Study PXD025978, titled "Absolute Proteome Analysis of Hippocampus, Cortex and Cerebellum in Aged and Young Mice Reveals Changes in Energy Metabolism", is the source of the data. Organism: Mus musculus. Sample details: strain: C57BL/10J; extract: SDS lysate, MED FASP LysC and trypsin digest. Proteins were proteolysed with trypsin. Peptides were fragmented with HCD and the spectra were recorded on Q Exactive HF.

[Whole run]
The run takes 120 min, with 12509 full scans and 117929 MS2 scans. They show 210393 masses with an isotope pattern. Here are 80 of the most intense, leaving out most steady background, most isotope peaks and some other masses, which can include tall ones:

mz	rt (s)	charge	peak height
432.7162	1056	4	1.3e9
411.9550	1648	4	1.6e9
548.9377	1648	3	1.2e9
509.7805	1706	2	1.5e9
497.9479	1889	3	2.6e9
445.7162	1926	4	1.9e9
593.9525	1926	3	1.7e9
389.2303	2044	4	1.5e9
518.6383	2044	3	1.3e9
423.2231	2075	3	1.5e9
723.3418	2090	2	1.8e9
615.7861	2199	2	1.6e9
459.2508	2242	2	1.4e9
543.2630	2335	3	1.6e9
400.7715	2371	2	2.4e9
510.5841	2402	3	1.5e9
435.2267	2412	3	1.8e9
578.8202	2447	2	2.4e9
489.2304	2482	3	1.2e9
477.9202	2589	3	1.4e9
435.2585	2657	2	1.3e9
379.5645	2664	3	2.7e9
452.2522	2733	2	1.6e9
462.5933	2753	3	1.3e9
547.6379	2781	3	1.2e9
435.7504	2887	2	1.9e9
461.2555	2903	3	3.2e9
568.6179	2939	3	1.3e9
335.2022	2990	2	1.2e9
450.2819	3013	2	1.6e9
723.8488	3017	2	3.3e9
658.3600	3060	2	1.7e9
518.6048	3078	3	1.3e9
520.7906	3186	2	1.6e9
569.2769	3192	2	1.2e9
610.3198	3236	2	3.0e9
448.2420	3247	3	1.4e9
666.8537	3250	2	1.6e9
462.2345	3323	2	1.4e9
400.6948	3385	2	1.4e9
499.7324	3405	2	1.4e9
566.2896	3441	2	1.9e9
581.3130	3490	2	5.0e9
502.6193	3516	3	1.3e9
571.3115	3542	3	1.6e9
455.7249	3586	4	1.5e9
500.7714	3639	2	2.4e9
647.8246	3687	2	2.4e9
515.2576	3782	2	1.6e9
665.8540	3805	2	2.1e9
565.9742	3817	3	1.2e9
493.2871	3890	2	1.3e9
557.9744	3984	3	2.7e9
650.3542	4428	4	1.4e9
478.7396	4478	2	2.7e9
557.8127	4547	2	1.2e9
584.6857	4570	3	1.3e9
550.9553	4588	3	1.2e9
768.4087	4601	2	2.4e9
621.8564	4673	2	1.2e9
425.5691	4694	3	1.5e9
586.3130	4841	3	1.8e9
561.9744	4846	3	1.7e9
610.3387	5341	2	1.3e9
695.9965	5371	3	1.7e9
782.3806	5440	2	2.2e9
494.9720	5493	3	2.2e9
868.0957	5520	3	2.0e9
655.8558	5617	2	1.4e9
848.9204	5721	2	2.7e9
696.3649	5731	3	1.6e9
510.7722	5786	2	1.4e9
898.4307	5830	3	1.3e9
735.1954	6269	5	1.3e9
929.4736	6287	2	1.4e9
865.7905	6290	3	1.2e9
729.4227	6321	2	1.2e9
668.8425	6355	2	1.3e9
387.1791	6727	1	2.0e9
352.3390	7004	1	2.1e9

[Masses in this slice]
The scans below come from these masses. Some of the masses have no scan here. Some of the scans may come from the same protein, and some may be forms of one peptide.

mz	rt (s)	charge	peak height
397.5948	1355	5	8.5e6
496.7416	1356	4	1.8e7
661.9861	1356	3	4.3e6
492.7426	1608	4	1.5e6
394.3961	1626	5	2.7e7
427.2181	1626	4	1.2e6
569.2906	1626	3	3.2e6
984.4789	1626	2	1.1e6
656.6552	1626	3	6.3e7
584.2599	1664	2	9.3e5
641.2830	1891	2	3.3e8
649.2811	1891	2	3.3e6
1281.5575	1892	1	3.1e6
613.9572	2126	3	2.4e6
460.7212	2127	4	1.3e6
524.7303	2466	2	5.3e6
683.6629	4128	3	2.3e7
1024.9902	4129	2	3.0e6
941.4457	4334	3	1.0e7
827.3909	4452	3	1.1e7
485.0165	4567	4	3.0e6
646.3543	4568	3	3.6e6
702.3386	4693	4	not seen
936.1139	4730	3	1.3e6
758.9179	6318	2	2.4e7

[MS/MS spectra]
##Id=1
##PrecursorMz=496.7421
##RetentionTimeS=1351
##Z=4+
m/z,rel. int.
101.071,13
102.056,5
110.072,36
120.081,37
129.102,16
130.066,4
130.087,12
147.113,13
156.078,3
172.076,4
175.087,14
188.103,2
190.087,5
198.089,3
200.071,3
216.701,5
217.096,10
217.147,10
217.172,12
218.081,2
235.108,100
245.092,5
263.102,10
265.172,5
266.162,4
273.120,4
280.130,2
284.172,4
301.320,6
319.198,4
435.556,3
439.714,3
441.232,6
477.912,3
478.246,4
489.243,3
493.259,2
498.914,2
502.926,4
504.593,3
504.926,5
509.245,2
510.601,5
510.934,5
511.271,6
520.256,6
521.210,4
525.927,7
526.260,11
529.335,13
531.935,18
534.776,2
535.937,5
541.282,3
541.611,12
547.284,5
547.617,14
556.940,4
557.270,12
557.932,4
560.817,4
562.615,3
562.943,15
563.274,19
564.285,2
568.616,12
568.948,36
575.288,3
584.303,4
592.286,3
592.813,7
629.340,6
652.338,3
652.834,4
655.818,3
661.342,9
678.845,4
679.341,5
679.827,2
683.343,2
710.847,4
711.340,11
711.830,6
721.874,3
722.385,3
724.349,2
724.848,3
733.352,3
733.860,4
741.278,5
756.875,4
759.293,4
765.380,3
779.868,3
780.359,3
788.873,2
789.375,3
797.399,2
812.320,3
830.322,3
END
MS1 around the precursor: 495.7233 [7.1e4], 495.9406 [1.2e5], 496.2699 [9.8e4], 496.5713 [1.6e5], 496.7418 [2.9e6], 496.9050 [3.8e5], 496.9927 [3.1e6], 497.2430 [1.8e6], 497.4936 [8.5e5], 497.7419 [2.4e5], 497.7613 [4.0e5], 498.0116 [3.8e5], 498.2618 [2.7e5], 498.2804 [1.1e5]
Marked peaks:
147.113 y(1)
284.172 y(2)
683.343 y(6)
592.813 y(10)²⁺
661.342 y(11)²⁺
441.232 y(11)³⁺
502.926 y(13)³⁺
797.399 y(14)²⁺
531.935 y(14)³⁺
263.102 b(2)
129.102 y(1)-H2O
130.087 y(1)-NH3
266.162 y(2)-H2O
564.285 y(5)-H2O
560.817 y(10)-CH4SO²⁺
584.303 y(10)-NH3²⁺
629.340 y(11)-CH4SO²⁺
652.338 y(11)-H2O²⁺
652.834 y(11)-NH3²⁺
245.092 b(2)-H2O
235.108 a(2)
273.120 QSG internal
101.071 imm(Q)
110.072 imm(H)
120.081 imm(F)
Proposed sequence: DFQSGQHVM(ox)VRTSPNHK (0.99)
Protein: Vesicle-fusing ATPase (Nsf, P46460)
Likely co-fragmented peptide: EDRNEDAEPITAK (3+, m/z 496.57): y(3) 319.198, y(5) 529.335, b(6) 759.293, b(7) 830.322

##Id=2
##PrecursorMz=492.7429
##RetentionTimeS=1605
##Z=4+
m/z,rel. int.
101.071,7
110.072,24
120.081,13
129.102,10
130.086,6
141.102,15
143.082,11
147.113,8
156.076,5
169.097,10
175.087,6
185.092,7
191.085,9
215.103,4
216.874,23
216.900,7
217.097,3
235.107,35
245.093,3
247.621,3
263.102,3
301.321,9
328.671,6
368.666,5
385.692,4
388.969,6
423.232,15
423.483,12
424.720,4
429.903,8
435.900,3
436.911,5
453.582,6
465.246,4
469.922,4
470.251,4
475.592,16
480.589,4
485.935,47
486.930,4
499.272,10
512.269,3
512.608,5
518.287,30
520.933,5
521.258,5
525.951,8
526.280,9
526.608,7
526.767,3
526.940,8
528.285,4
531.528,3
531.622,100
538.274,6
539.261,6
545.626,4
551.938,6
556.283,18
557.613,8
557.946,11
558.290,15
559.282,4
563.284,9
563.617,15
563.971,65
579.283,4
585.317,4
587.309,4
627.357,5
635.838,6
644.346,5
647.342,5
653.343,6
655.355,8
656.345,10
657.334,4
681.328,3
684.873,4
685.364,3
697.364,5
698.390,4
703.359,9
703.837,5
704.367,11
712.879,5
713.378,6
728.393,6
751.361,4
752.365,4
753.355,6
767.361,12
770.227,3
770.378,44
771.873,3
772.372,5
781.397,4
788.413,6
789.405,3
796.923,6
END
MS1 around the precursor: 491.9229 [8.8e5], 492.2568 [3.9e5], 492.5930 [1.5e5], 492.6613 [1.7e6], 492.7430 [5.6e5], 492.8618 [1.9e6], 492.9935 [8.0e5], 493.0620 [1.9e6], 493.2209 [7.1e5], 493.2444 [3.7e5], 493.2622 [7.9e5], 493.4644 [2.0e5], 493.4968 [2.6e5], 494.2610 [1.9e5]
Against scan 1, the neutral mass is about 16.00 Da lighter. Shared peaks include scan 1's b(2) and y(1). Moved by the same mass, divided by the ion's charge: scan 1's y(11)²⁺ to 653.343, y(11)³⁺ to 435.900, y(14)²⁺ to 789.405, y(14)³⁺ to 526.608.
Marked peaks:
147.113 y(1)
653.343 y(11)²⁺
435.900 y(11)³⁺
789.405 y(14)²⁺
526.608 y(14)³⁺
263.102 b(2)
129.102 y(1)-H2O
130.086 y(1)-NH3
526.280 y(9)-H2O²⁺
526.767 y(9)-NH3²⁺
644.346 y(11)-H2O²⁺
245.093 b(2)-H2O
235.107 a(2)
101.071 imm(Q)
110.072 imm(H)
120.081 imm(F)
526.940 y(14)³⁺ M+1
Proposed sequence: DFQSGQHVMVRTSPNHK (0.85)
Protein: Vesicle-fusing ATPase (Nsf, P46460)

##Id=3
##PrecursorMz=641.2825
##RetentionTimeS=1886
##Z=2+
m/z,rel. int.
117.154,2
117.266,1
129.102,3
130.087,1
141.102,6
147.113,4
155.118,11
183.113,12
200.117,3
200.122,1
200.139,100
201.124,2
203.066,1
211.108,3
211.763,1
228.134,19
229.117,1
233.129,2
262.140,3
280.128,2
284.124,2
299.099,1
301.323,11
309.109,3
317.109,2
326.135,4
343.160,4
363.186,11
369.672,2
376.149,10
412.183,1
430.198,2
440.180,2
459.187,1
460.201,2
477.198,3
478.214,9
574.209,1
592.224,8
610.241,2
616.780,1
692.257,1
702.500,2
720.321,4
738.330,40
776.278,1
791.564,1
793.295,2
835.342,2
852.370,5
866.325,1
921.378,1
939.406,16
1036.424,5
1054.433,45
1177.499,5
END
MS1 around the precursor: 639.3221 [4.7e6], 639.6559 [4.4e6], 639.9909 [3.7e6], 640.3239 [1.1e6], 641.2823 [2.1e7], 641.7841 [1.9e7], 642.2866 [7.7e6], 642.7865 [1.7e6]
Marked peaks:
147.113 y(1)
262.140 y(2)
363.186 y(3)
478.214 y(4)
738.330 y(6)
369.672 y(6)²⁺
852.370 y(7)
939.406 y(8)
1054.433 y(9)
228.134 b(2)
343.160 b(3)
430.198 b(4)
129.102 y(1)-H2O
130.087 y(1)-NH3
460.201 y(4)-H2O
720.321 y(6)-H2O
835.342 y(7)-NH3
1036.424 y(9)-H2O
211.108 b(2)-NH3
326.135 b(3)-NH3
412.183 b(4)-H2O
200.139 a(2)
201.124 ID-CO internal
203.066 DS internal
229.117 ID internal
299.099 DSN-H2O internal
317.109 DSN internal
376.149 PYD internal
477.198 PYDT internal
592.224 PYDTD internal
Proposed sequence: NIDSNPYDTDK (0.99)
Protein: Vesicle-fusing ATPase (Nsf, P46460)

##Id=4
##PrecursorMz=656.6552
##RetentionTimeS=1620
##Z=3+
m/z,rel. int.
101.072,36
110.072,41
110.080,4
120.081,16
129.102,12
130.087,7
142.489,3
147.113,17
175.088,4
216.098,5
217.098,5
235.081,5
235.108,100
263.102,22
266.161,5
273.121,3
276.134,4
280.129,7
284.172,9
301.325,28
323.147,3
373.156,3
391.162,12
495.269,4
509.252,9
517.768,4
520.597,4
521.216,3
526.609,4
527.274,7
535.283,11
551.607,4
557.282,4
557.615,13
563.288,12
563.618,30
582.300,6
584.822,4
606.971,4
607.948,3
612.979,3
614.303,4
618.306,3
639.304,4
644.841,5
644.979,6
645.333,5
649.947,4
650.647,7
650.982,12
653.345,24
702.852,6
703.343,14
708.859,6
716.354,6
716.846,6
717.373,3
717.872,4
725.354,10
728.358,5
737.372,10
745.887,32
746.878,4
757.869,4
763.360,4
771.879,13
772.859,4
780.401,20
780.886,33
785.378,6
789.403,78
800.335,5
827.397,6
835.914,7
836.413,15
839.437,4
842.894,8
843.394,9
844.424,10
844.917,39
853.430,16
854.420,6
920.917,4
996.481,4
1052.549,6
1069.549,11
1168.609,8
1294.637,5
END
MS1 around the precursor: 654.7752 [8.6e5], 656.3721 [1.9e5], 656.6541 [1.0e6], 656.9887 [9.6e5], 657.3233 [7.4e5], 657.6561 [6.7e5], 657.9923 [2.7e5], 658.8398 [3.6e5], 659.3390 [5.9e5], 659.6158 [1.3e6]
The same neutral mass as scan 2, at another charge and at about the same time. The peaks in common include scan 2's b(2), y(1), y(11)²⁺ and y(14)²⁺.
Marked peaks:
147.113 y(1)
284.172 y(2)
495.269 y(4)
582.300 y(5)
1069.549 y(9)
535.283 y(9)²⁺
584.822 y(10)²⁺
653.345 y(11)²⁺
717.373 y(12)²⁺
745.887 y(13)²⁺
789.403 y(14)²⁺
853.430 y(15)²⁺
263.102 b(2)
391.162 b(3)
800.335 b(7)
842.894 b(15)²⁺
129.102 y(1)-H2O
130.087 y(1)-NH3
266.161 y(2)-H2O
644.841 y(11)-NH3²⁺
708.859 y(12)-NH3²⁺
737.372 y(13)-NH3²⁺
780.401 y(14)-H2O²⁺
780.886 y(14)-NH3²⁺
844.424 y(15)-H2O²⁺
844.917 y(15)-NH3²⁺
373.156 b(3)-H2O
235.108 a(2)
650.647 p-H2O³⁺
650.982 p-NH3³⁺
216.098 QS internal
273.121 QSG internal
276.134 FQ internal
323.147 GQH internal
101.072 imm(Q)
110.072 imm(H)
120.081 imm(F)
717.872 y(12)²⁺ M+1
843.394 b(15)²⁺ M+1
Proposed sequence: DFQSGQHVMVRTSPNHK (0.99)
Protein: Vesicle-fusing ATPase (Nsf, P46460)

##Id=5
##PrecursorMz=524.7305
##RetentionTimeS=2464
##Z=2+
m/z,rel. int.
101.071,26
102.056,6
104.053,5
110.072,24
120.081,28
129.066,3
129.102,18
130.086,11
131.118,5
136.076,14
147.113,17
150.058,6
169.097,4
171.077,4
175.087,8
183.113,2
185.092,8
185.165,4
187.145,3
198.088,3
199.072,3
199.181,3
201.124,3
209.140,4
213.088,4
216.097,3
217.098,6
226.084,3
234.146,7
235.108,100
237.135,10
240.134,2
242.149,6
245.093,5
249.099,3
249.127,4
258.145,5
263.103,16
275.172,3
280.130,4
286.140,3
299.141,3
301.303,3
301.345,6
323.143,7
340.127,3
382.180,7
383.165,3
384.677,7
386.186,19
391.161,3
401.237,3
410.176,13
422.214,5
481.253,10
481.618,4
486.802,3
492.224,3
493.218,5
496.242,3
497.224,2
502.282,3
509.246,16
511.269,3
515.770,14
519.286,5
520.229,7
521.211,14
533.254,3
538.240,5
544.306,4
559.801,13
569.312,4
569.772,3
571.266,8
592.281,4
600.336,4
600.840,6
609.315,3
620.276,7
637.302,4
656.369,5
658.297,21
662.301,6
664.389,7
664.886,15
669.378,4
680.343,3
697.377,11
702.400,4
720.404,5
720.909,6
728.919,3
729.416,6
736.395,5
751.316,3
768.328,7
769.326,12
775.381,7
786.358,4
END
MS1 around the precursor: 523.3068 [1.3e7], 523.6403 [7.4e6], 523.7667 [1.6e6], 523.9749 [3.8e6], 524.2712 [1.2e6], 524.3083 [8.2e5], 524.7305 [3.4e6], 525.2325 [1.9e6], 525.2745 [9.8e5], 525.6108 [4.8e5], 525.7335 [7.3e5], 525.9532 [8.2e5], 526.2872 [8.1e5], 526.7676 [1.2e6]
Compared with scan 4, this peptide measures about 919.50 Da lighter. Recurring here: scan 4's b(2) and b(3). Moved by the same mass, divided by the ion's charge: scan 4's y(13)²⁺ to 286.140 (y(5)²⁺ here).
Marked peaks:
150.058 y(1)
249.127 y(2)
386.186 y(3)
571.266 y(5)
286.140 y(5)²⁺
658.297 y(6)
786.358 y(7)
263.103 b(2)
391.161 b(3)
769.326 y(7)-NH3
384.677 y(7)-H2O²⁺
245.093 b(2)-H2O
235.108 a(2)
410.176 SGQH internal
422.214 GQHV internal
101.071 imm(Q)
104.053 imm(M)
110.072 imm(H)
120.081 imm(F)
Proposed sequence: DFQSGQHVM (0.99)
Protein: Vesicle-fusing ATPase (Nsf, P46460)

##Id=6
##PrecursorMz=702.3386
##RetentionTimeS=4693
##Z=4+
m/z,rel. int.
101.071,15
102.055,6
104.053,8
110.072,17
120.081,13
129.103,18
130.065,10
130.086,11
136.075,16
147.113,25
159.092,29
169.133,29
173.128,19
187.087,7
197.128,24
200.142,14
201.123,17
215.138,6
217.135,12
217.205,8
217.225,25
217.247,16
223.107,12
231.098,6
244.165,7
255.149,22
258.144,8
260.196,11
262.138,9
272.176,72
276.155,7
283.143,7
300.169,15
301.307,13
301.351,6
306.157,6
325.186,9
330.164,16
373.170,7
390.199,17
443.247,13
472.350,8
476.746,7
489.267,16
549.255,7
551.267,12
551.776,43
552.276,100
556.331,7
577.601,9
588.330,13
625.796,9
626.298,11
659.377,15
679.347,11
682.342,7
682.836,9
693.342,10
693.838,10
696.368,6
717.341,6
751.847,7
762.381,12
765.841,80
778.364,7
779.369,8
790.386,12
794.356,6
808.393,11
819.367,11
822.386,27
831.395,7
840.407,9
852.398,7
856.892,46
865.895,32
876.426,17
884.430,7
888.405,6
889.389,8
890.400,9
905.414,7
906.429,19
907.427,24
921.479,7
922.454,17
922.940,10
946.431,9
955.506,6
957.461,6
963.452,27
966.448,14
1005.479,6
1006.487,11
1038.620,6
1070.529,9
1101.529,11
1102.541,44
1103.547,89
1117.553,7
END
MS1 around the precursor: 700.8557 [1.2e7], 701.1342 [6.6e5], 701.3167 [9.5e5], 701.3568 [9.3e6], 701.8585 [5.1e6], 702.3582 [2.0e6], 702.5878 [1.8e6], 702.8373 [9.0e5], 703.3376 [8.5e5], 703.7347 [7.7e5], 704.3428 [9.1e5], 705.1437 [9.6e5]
Marked peaks:
147.113 y(1)
276.155 y(2)
390.199 y(3)
489.267 y(4)
588.330 y(5)
659.377 y(6)
762.381 y(7)
876.426 y(8)
963.452 y(9)
765.841 b(14)²⁺
822.386 b(15)²⁺
865.895 b(16)²⁺
577.601 b(16)³⁺
922.454 b(17)²⁺
129.103 y(1)-H2O
130.086 y(1)-NH3
258.144 y(2)-H2O
373.170 y(3)-NH3
187.087 y(3)-NH3²⁺
946.431 y(9)-NH3
856.892 b(16)-H2O²⁺
330.164 ELS internal
443.247 ELSL internal
101.071 imm(Q)
102.055 imm(E)
104.053 imm(M)
Proposed sequence: (ac)-AGRTMQAARCPTDELSLSNCAVVNEK (0.90)
Protein: Vesicle-fusing ATPase (Nsf, P46460)

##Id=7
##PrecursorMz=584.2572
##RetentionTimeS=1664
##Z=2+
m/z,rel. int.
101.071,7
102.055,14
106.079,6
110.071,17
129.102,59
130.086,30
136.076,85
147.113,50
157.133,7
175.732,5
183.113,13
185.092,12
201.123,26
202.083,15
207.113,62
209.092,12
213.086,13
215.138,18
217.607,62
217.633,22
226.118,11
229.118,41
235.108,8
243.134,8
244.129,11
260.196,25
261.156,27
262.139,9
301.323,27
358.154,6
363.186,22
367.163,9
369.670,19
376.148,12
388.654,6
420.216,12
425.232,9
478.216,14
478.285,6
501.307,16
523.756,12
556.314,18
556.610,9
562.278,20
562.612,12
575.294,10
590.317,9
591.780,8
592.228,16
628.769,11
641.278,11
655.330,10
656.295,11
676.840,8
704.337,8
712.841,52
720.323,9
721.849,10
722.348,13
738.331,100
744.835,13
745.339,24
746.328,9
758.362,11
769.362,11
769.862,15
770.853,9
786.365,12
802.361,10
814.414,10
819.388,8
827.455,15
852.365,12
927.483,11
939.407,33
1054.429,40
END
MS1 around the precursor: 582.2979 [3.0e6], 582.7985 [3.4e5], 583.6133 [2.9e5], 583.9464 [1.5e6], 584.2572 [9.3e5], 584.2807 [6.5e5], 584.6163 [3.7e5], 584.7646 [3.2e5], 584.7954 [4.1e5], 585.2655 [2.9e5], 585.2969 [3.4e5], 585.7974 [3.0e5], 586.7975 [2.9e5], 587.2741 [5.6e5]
Against scan 3, the neutral mass is about 114.05 Da lighter. The peaks in common include scan 3's y(2), y(3), y(4), y(6), y(6)²⁺, y(7), y(8) and y(9).
Marked peaks:
147.113 y(1)
262.139 y(2)
363.186 y(3)
478.216 y(4)
641.278 y(5)
738.331 y(6)
369.670 y(6)²⁺
852.365 y(7)
939.407 y(8)
1054.429 y(9)
229.118 b(2)
129.102 y(1)-H2O
130.086 y(1)-NH3
244.129 y(2)-H2O
720.323 y(6)-H2O
201.123 a(2)
376.148 PYD internal
592.228 PYDTD internal
136.076 imm(Y)
Proposed sequence: IDSNPYDTDK (0.90)
Protein: Vesicle-fusing ATPase (Nsf, P46460)

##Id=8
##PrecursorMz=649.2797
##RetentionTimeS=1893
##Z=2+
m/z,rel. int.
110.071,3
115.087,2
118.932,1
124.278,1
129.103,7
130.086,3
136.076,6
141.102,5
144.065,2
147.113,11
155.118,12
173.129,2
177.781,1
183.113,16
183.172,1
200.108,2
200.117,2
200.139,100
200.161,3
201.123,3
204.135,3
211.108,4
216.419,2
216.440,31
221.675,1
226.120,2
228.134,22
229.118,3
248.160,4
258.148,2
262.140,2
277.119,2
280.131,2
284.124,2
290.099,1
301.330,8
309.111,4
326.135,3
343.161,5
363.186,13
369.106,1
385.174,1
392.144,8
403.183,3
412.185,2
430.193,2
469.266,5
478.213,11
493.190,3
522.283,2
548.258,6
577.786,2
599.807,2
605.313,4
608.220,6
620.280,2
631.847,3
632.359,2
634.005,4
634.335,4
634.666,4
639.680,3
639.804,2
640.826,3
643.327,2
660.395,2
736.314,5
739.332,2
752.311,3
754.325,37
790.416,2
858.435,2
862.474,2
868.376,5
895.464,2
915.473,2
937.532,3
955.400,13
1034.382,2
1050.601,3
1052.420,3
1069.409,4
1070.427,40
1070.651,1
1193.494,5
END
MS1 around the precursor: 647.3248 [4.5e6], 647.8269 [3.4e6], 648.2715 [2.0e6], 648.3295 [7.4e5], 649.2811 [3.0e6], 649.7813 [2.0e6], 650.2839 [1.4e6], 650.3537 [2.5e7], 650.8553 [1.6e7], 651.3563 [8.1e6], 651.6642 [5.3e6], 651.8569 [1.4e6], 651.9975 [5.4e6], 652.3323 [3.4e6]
Compared with scan 3, the neutral mass is about 15.99 Da heavier. Recurring here: scan 3's b(2), b(3), b(4), y(1), y(2), y(3) and y(4). Moved by the same mass: that scan's y(6) to 754.325, y(7) to 868.376, y(8) to 955.400, y(9) to 1070.427.
Marked peaks:
147.113 y(1)
262.140 y(2)
363.186 y(3)
478.213 y(4)
754.325 y(6)
868.376 y(7)
955.400 y(8)
1070.427 y(9)
228.134 b(2)
343.161 b(3)
430.193 b(4)
129.103 y(1)-H2O
130.086 y(1)-NH3
736.314 y(6)-H2O
1052.420 y(9)-H2O
211.108 b(2)-NH3
326.135 b(3)-NH3
412.185 b(4)-H2O
200.139 a(2)
201.123 ID-CO internal
229.118 ID internal
277.119 P(ox)Y internal
392.144 P(ox)YD internal
493.190 P(ox)YDT internal
608.220 P(ox)YDTD internal
136.076 imm(Y)
Proposed sequence: NIDSNP(ox)YDTDK (0.75)
Protein: Vesicle-fusing ATPase (Nsf, P46460), if the peptide is right

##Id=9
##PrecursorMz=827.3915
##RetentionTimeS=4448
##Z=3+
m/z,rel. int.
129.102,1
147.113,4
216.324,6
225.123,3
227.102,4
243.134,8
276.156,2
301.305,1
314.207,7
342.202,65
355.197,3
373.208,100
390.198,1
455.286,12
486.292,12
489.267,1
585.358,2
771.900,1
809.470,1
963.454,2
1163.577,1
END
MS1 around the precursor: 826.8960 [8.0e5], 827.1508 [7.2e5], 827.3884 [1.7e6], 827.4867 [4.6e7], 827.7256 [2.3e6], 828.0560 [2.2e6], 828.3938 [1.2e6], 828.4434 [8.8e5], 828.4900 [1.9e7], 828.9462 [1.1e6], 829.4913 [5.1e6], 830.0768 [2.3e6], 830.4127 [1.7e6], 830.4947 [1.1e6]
Relative to scan 6, the neutral mass is about 326.17 Da lighter. Recurring here: that scan's y(1), y(2), y(3), y(4) and y(9).
Marked peaks:
147.113 y(1)
276.156 y(2)
390.198 y(3)
489.267 y(4)
963.454 y(9)
1163.577 y(11)
129.102 y(1)-H2O
Proposed sequence: TMQAARCPTDELSLSNCAVVNEK (0.90)
Protein: Vesicle-fusing ATPase (Nsf, P46460)

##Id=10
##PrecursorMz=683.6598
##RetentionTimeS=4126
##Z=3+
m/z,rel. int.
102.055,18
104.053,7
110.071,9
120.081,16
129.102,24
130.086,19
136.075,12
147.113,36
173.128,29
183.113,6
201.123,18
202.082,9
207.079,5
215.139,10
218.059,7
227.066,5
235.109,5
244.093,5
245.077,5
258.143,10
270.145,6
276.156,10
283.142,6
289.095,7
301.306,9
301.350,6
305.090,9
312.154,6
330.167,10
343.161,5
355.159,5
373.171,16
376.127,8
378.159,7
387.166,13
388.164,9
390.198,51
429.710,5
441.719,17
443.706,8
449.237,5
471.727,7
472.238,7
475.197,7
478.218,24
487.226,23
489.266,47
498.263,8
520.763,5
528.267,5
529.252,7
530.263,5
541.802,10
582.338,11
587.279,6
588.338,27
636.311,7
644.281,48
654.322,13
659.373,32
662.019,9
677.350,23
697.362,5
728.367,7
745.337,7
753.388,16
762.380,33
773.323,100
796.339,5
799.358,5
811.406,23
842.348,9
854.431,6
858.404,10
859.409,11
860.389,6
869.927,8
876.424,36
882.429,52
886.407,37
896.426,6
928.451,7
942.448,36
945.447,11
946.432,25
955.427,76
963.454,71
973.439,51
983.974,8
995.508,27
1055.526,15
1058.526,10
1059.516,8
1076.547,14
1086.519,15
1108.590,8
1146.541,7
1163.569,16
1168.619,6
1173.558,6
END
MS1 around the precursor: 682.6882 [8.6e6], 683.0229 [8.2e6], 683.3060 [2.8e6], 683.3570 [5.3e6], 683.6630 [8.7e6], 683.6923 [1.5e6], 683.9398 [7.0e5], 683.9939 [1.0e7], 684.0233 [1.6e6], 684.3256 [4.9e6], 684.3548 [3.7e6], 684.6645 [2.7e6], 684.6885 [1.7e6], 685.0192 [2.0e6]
Compared with scan 9, the neutral mass is about 431.20 Da lighter. Shared peaks include scan 9's y(1), y(2), y(3), y(4), y(9) and y(11).
Marked peaks:
147.113 y(1)
276.156 y(2)
390.198 y(3)
489.266 y(4)
588.338 y(5)
659.373 y(6)
762.380 y(7)
876.424 y(8)
963.454 y(9)
1076.547 y(10)
1163.569 y(11)
529.252 b(5)
644.281 b(6)
773.323 b(7)
387.166 b(7)²⁺
886.407 b(8)
443.706 b(8)²⁺
973.439 b(9)
487.226 b(9)²⁺
1086.519 b(10)
1173.558 b(11)
587.279 b(11)²⁺
129.102 y(1)-H2O
130.086 y(1)-NH3
258.143 y(2)-H2O
373.171 y(3)-NH3
472.238 y(4)-NH3
858.404 y(8)-H2O
429.710 y(8)-H2O²⁺
945.447 y(9)-H2O
946.432 y(9)-NH3
1058.526 y(10)-H2O
1059.516 y(10)-NH3
530.263 y(10)-NH3²⁺
1146.541 y(11)-NH3
378.159 b(7)-H2O²⁺
955.427 b(9)-H2O
478.218 b(9)-H2O²⁺
173.128 LS-CO internal
183.113 LS-H2O internal
201.123 LS internal
202.082 SN internal
218.059 NC internal
227.066 DE-H2O internal
244.093 NE internal
245.077 DE internal
289.095 NCA internal
305.090 SNC internal
312.154 ELS-H2O internal
330.167 ELS internal
343.161 VNE internal
376.127 SNCA internal
388.164 NCAV internal
102.055 imm(E)
Proposed sequence: ARCPTDELSLSNCAVVNEK (0.99)
Protein: Vesicle-fusing ATPase (Nsf, P46460)

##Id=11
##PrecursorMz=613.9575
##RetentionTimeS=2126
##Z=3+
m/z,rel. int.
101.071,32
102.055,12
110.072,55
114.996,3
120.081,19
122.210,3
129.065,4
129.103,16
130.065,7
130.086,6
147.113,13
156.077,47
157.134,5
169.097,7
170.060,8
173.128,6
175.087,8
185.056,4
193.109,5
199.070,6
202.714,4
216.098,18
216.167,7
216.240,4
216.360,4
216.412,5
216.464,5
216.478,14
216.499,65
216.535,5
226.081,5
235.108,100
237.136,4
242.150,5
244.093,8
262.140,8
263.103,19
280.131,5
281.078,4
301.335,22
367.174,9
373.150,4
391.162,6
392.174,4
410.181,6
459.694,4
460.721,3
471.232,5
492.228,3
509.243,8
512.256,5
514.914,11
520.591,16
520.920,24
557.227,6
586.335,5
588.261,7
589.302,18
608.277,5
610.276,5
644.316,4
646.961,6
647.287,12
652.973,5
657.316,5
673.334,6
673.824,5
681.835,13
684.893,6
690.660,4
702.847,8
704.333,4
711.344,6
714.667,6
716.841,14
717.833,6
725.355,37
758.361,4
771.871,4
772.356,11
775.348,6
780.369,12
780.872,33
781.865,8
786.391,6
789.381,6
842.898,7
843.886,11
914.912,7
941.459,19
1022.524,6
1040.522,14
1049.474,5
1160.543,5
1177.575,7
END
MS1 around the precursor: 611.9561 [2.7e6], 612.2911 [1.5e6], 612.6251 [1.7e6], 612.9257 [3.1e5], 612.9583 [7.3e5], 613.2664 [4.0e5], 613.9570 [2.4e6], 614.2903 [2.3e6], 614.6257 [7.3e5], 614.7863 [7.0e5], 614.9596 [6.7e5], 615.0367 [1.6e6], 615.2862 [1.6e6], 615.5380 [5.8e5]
Compared with scan 2, this peptide measures about 128.09 Da lighter. Shared peaks include that scan's b(2). Shifted by that mass, divided by the ion's charge: that scan's y(11)²⁺ to 589.302 (y(10)²⁺ here), y(14)²⁺ to 725.355 (y(13)²⁺ here).
Marked peaks:
156.077 y(1)
367.174 y(3)
711.344 y(6)
941.459 y(8)
471.232 y(8)²⁺
1040.522 y(9)
1177.575 y(10)
589.302 y(10)²⁺
681.835 y(12)²⁺
725.355 y(13)²⁺
789.381 y(14)²⁺
263.103 b(2)
391.162 b(3)
842.898 b(15)²⁺
1022.524 y(9)-H2O
512.256 y(9)-NH3²⁺
1160.543 y(10)-NH3
644.316 y(11)-H2O²⁺
673.334 y(12)-NH3²⁺
716.841 y(13)-NH3²⁺
780.369 y(14)-H2O²⁺
780.872 y(14)-NH3²⁺
373.150 b(3)-H2O
235.108 a(2)
608.277 p-NH3³⁺
216.098 QS internal
237.136 HV internal
410.181 SGQH internal
101.071 imm(Q)
110.072 imm(H)
120.081 imm(F)
Proposed sequence: DFQSGQHVMVRTSPNH (0.99)
Protein: Vesicle-fusing ATPase (Nsf, P46460)

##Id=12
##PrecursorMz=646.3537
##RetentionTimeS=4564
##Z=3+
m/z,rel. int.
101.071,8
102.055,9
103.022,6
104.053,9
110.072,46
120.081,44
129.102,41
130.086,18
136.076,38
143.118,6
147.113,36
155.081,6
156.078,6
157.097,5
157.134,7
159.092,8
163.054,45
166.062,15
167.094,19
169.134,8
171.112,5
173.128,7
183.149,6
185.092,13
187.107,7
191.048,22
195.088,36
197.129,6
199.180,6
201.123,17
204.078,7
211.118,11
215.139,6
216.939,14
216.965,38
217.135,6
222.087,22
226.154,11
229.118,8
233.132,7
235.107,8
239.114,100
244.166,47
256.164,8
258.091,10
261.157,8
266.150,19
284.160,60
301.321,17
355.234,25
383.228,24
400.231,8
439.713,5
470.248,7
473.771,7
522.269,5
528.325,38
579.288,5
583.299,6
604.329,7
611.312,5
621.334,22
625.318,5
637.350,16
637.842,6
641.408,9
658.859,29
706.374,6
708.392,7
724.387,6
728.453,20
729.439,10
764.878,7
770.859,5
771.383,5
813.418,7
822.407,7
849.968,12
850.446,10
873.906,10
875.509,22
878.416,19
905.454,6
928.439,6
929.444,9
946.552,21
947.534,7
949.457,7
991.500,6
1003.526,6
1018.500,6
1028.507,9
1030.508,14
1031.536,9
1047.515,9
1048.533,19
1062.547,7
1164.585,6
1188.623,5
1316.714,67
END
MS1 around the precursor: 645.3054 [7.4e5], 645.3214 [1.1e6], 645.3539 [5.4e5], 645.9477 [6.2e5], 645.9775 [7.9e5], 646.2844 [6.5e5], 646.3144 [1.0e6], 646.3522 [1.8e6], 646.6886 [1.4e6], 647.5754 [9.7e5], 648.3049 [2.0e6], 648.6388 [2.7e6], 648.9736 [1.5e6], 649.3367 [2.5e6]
Marked peaks:
147.113 y(1)
528.325 y(4)
641.408 y(5)
875.509 y(7)
946.552 y(8)
473.771 y(8)²⁺
1316.714 y(12)
658.859 y(12)²⁺
708.392 y(13)²⁺
849.968 y(16)²⁺
239.114 b(2)
522.269 b(5)
621.334 b(6)
878.416 b(9)
439.713 b(9)²⁺
991.500 b(10)
1062.547 b(11)
129.102 y(1)-H2O
130.086 y(1)-NH3
211.118 a(2)
258.091 PGC internal
266.150 PSV-H2O internal
284.160 PSV internal
383.228 PSVV internal
101.071 imm(Q)
110.072 imm(H)
120.081 imm(F)
Proposed sequence: THPSVVPGCIAFSLPQRK (0.99)
Protein: Vesicle-fusing ATPase (Nsf, P46460)

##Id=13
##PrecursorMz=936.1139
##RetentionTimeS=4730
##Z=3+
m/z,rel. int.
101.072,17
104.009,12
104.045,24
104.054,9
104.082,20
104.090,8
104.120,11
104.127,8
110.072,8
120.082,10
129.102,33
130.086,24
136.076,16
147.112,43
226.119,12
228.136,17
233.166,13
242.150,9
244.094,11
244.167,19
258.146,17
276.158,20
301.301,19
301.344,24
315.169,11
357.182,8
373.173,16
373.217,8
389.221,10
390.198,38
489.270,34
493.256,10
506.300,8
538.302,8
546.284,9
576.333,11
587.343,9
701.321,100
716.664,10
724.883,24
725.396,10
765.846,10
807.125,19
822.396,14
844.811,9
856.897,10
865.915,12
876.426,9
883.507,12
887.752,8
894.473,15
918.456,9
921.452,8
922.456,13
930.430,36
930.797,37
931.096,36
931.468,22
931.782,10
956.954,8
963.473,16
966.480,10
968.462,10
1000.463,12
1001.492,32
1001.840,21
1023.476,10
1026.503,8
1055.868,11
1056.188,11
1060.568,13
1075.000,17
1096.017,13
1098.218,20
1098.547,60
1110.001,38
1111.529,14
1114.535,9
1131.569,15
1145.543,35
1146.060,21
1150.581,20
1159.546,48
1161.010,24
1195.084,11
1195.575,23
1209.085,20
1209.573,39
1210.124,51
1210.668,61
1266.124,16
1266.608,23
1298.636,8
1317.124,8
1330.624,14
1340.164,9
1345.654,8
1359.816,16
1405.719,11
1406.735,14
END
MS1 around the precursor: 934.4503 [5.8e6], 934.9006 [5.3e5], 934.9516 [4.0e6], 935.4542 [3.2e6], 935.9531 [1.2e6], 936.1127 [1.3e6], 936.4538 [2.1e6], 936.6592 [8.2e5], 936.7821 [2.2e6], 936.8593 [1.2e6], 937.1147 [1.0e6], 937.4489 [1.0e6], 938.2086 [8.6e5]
The same neutral mass as scan 6, at another charge. The peaks in common include scan 6's b(16)²⁺, b(17)²⁺, y(1), y(2), y(3), y(4), y(8) and y(9).
Marked peaks:
147.112 y(1)
276.158 y(2)
390.198 y(3)
489.270 y(4)
876.426 y(8)
963.473 y(9)
1405.719 y(13)
493.256 b(9)²⁺
701.321 b(13)²⁺
765.846 b(14)²⁺
822.396 b(15)²⁺
865.915 b(16)²⁺
922.456 b(17)²⁺
1110.001 b(21)²⁺
1159.546 b(22)²⁺
1209.085 b(23)²⁺
1266.124 b(24)²⁺
1330.624 b(25)²⁺
129.102 y(1)-H2O
130.086 y(1)-NH3
258.146 y(2)-H2O
373.173 y(3)-NH3
1145.543 y(11)-H2O
968.462 b(9)-NH3
856.897 b(16)-H2O²⁺
956.954 b(18)-H2O²⁺
930.430 p-NH3³⁺
315.169 LSN internal
101.072 imm(Q)
104.054 imm(M)
Proposed sequence: (ac)-AGRTMQAARCPTDELSLSNCAVVNEK (0.90)
Protein: Vesicle-fusing ATPase (Nsf, P46460)

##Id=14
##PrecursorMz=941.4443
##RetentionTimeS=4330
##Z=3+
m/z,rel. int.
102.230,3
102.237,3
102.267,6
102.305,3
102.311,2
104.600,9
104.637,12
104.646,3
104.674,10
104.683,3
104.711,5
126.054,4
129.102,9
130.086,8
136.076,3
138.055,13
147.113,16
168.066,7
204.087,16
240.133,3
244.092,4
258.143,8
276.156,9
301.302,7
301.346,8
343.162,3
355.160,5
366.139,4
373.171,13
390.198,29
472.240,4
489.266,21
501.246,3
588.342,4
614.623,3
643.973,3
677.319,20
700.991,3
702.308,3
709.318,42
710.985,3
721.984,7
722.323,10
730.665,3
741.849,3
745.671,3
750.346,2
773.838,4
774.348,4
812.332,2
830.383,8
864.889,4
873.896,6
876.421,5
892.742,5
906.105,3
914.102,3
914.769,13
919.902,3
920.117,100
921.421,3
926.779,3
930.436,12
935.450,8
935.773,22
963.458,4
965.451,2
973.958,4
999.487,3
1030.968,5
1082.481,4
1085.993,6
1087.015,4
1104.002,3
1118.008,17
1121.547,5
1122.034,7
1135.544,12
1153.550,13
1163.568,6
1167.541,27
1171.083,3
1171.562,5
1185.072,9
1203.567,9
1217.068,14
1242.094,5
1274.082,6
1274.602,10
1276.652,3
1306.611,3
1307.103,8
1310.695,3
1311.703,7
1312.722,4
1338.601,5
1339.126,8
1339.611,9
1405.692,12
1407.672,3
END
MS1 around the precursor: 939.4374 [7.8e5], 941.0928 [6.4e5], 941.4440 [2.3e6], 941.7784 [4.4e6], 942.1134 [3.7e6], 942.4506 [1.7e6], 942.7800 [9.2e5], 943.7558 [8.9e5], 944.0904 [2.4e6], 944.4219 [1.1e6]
Against scan 6, this peptide measures about 15.99 Da heavier. Recurring here: that scan's y(1), y(2), y(3), y(4), y(5), y(8) and y(9). Shifted by that mass, divided by the ion's charge: that scan's b(14)²⁺ to 773.838, b(15)²⁺ to 830.383, b(16)²⁺ to 873.896, b(17)²⁺ to 930.436.
Marked peaks:
147.113 y(1)
276.156 y(2)
390.198 y(3)
489.266 y(4)
588.342 y(5)
876.421 y(8)
963.458 y(9)
1163.568 y(11)
1276.652 y(12)
1405.692 y(13)
774.348 b(7)
501.246 b(9)²⁺
709.318 b(13)²⁺
773.838 b(14)²⁺
830.383 b(15)²⁺
873.896 b(16)²⁺
930.436 b(17)²⁺
973.958 b(18)²⁺
1030.968 b(19)²⁺
1082.481 b(20)²⁺
1118.008 b(21)²⁺
1167.541 b(22)²⁺
1217.068 b(23)²⁺
1274.082 b(24)²⁺
1338.601 b(25)²⁺
129.102 y(1)-H2O
130.086 y(1)-NH3
258.143 y(2)-H2O
373.171 y(3)-NH3
472.240 y(4)-NH3
343.162 b(6)-H2O²⁺
864.889 b(16)-H2O²⁺
921.421 b(17)-H2O²⁺
965.451 b(18)-NH3²⁺
920.117 p-CH4SO³⁺
935.450 p-H2O³⁺
935.773 p-NH3³⁺
244.092 NE internal
Proposed sequence: (ac)-AGRTM(ox)QAARCPTDELSLSNCAVVNEK (0.99)
Protein: Vesicle-fusing ATPase (Nsf, P46460)

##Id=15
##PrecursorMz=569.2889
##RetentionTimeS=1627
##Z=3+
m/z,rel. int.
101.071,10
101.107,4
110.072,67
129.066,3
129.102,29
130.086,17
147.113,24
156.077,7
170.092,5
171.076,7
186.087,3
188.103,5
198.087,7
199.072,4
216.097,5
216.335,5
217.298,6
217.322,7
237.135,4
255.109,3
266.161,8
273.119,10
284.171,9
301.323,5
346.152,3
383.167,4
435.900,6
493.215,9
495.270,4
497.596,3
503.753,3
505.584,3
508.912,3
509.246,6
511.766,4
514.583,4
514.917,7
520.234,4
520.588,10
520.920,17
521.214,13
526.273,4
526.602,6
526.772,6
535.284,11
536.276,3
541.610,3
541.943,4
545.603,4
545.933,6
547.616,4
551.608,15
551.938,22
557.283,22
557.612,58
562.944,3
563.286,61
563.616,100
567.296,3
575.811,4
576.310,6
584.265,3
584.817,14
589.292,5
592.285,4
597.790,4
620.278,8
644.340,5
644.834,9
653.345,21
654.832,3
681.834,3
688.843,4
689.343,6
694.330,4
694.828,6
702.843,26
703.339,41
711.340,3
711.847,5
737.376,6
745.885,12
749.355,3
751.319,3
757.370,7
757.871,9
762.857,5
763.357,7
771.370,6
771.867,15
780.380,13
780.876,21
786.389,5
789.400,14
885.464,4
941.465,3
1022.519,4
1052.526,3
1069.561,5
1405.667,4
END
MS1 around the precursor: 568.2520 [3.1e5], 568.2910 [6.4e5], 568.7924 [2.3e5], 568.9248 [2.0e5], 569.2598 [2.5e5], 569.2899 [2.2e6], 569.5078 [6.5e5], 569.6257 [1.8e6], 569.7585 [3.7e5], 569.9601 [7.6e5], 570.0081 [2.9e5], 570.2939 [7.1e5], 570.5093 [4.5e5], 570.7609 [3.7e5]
Relative to scan 2, this peptide measures about 262.10 Da lighter. The peaks in common include scan 2's y(1), y(11)²⁺, y(14)²⁺ and y(14)³⁺.
Marked peaks:
147.113 y(1)
284.171 y(2)
495.270 y(4)
1069.561 y(9)
535.284 y(9)²⁺
584.817 y(10)²⁺
653.345 y(11)²⁺
745.885 y(13)²⁺
497.596 y(13)³⁺
789.400 y(14)²⁺
526.602 y(14)³⁺
216.097 b(2)
273.119 b(3)
654.832 b(12)²⁺
711.847 b(13)²⁺
780.380 b(14)²⁺
129.102 y(1)-H2O
130.086 y(1)-NH3
266.161 y(2)-H2O
1052.526 y(9)-NH3
526.273 y(9)-H2O²⁺
526.772 y(9)-NH3²⁺
575.811 y(10)-H2O²⁺
576.310 y(10)-NH3²⁺
644.340 y(11)-H2O²⁺
644.834 y(11)-NH3²⁺
737.376 y(13)-NH3²⁺
198.087 b(2)-H2O
199.072 b(2)-NH3
255.109 b(3)-H2O
383.167 b(4)-H2O
520.234 b(5)-H2O
521.214 b(5)-NH3
620.278 b(6)-NH3
751.319 b(7)-NH3
503.753 b(9)-NH3²⁺
597.790 b(11)-NH3²⁺
1405.667 b(13)-NH3
702.843 b(13)-H2O²⁺
703.339 b(13)-NH3²⁺
771.370 b(14)-H2O²⁺
771.867 b(14)-NH3²⁺
101.071 a(1)
188.103 a(2)
563.286 p-H2O³⁺
563.616 p-NH3³⁺
186.087 GQ internal
237.135 HV internal
101.107 imm(K)
110.072 imm(H)
780.876 b(14)²⁺ M+1
Proposed sequence: QSGQHVMVRTSPNHK (0.99)
Protein: Vesicle-fusing ATPase (Nsf, P46460)

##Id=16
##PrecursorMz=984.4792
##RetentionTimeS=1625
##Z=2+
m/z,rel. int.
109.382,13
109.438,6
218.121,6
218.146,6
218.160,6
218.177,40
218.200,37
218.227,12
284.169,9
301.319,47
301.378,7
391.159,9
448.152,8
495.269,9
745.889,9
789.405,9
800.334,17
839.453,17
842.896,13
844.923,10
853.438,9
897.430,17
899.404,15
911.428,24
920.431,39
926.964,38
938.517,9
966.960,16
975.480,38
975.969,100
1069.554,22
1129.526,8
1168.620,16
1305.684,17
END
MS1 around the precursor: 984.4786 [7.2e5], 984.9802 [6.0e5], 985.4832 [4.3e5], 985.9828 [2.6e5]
The same neutral mass as scan 4, in a different charge state and at about the same time. Shared peaks include scan 4's b(7), b(15)²⁺, y(2), y(4), y(9), y(13)²⁺, y(14)²⁺ and y(15)²⁺.
Marked peaks:
284.169 y(2)
495.269 y(4)
839.453 y(7)
938.517 y(8)
1069.554 y(9)
1168.620 y(10)
1305.684 y(11)
745.889 y(13)²⁺
789.405 y(14)²⁺
853.438 y(15)²⁺
926.964 y(16)²⁺
391.159 b(3)
800.334 b(7)
899.404 b(8)
1129.526 b(10)
842.896 b(15)²⁺
911.428 b(16)²⁺
844.923 y(15)-NH3²⁺
975.480 p-H2O²⁺
975.969 p-NH3²⁺
Proposed sequence: DFQSGQHVMVRTSPNHK (0.99)
Protein: Vesicle-fusing ATPase (Nsf, P46460)

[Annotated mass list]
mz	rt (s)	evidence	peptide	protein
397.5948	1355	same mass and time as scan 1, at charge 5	DFQSGQHVM(ox)VRTSPNHK	Nsf
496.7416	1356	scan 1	DFQSGQHVM(ox)VRTSPNHK	Nsf
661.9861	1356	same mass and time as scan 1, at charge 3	DFQSGQHVM(ox)VRTSPNHK	Nsf
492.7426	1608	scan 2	DFQSGQHVMVRTSPNHK	Nsf
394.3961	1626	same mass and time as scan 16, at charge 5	DFQSGQHVMVRTSPNHK	Nsf
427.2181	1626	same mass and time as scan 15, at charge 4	QSGQHVMVRTSPNHK	Nsf
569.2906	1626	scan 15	QSGQHVMVRTSPNHK	Nsf
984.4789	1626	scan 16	DFQSGQHVMVRTSPNHK	Nsf
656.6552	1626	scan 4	DFQSGQHVMVRTSPNHK	Nsf
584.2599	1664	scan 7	IDSNPYDTDK	Nsf
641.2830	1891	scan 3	NIDSNPYDTDK	Nsf
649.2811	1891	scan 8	NIDSNP(ox)YDTDK (uncertain)	Nsf, if the peptide is right
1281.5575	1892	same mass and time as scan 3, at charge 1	NIDSNPYDTDK	Nsf
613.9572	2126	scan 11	DFQSGQHVMVRTSPNH	Nsf
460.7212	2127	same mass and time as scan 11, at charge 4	DFQSGQHVMVRTSPNH	Nsf
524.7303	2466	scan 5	DFQSGQHVM	Nsf
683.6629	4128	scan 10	ARCPTDELSLSNCAVVNEK	Nsf
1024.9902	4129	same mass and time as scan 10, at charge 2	ARCPTDELSLSNCAVVNEK	Nsf
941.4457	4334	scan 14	(ac)-AGRTM(ox)QAARCPTDELSLSNCAVVNEK	Nsf
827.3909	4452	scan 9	TMQAARCPTDELSLSNCAVVNEK	Nsf
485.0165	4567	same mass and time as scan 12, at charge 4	THPSVVPGCIAFSLPQRK	Nsf
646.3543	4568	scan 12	THPSVVPGCIAFSLPQRK	Nsf
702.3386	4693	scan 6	(ac)-AGRTMQAARCPTDELSLSNCAVVNEK	Nsf
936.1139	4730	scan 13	(ac)-AGRTMQAARCPTDELSLSNCAVVNEK	Nsf
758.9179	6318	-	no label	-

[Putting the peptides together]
- Scans 1, 2, 3, 4, 5, 6, 7, 9, 10, 11, 12, 13, 14, 15 and 16: 10 peptides of Vesicle-fusing ATPase (Nsf, P46460). These scans cover residues 2-44, 51-68 and 106-116 of its 744 residues. Scan 8 may belong here too.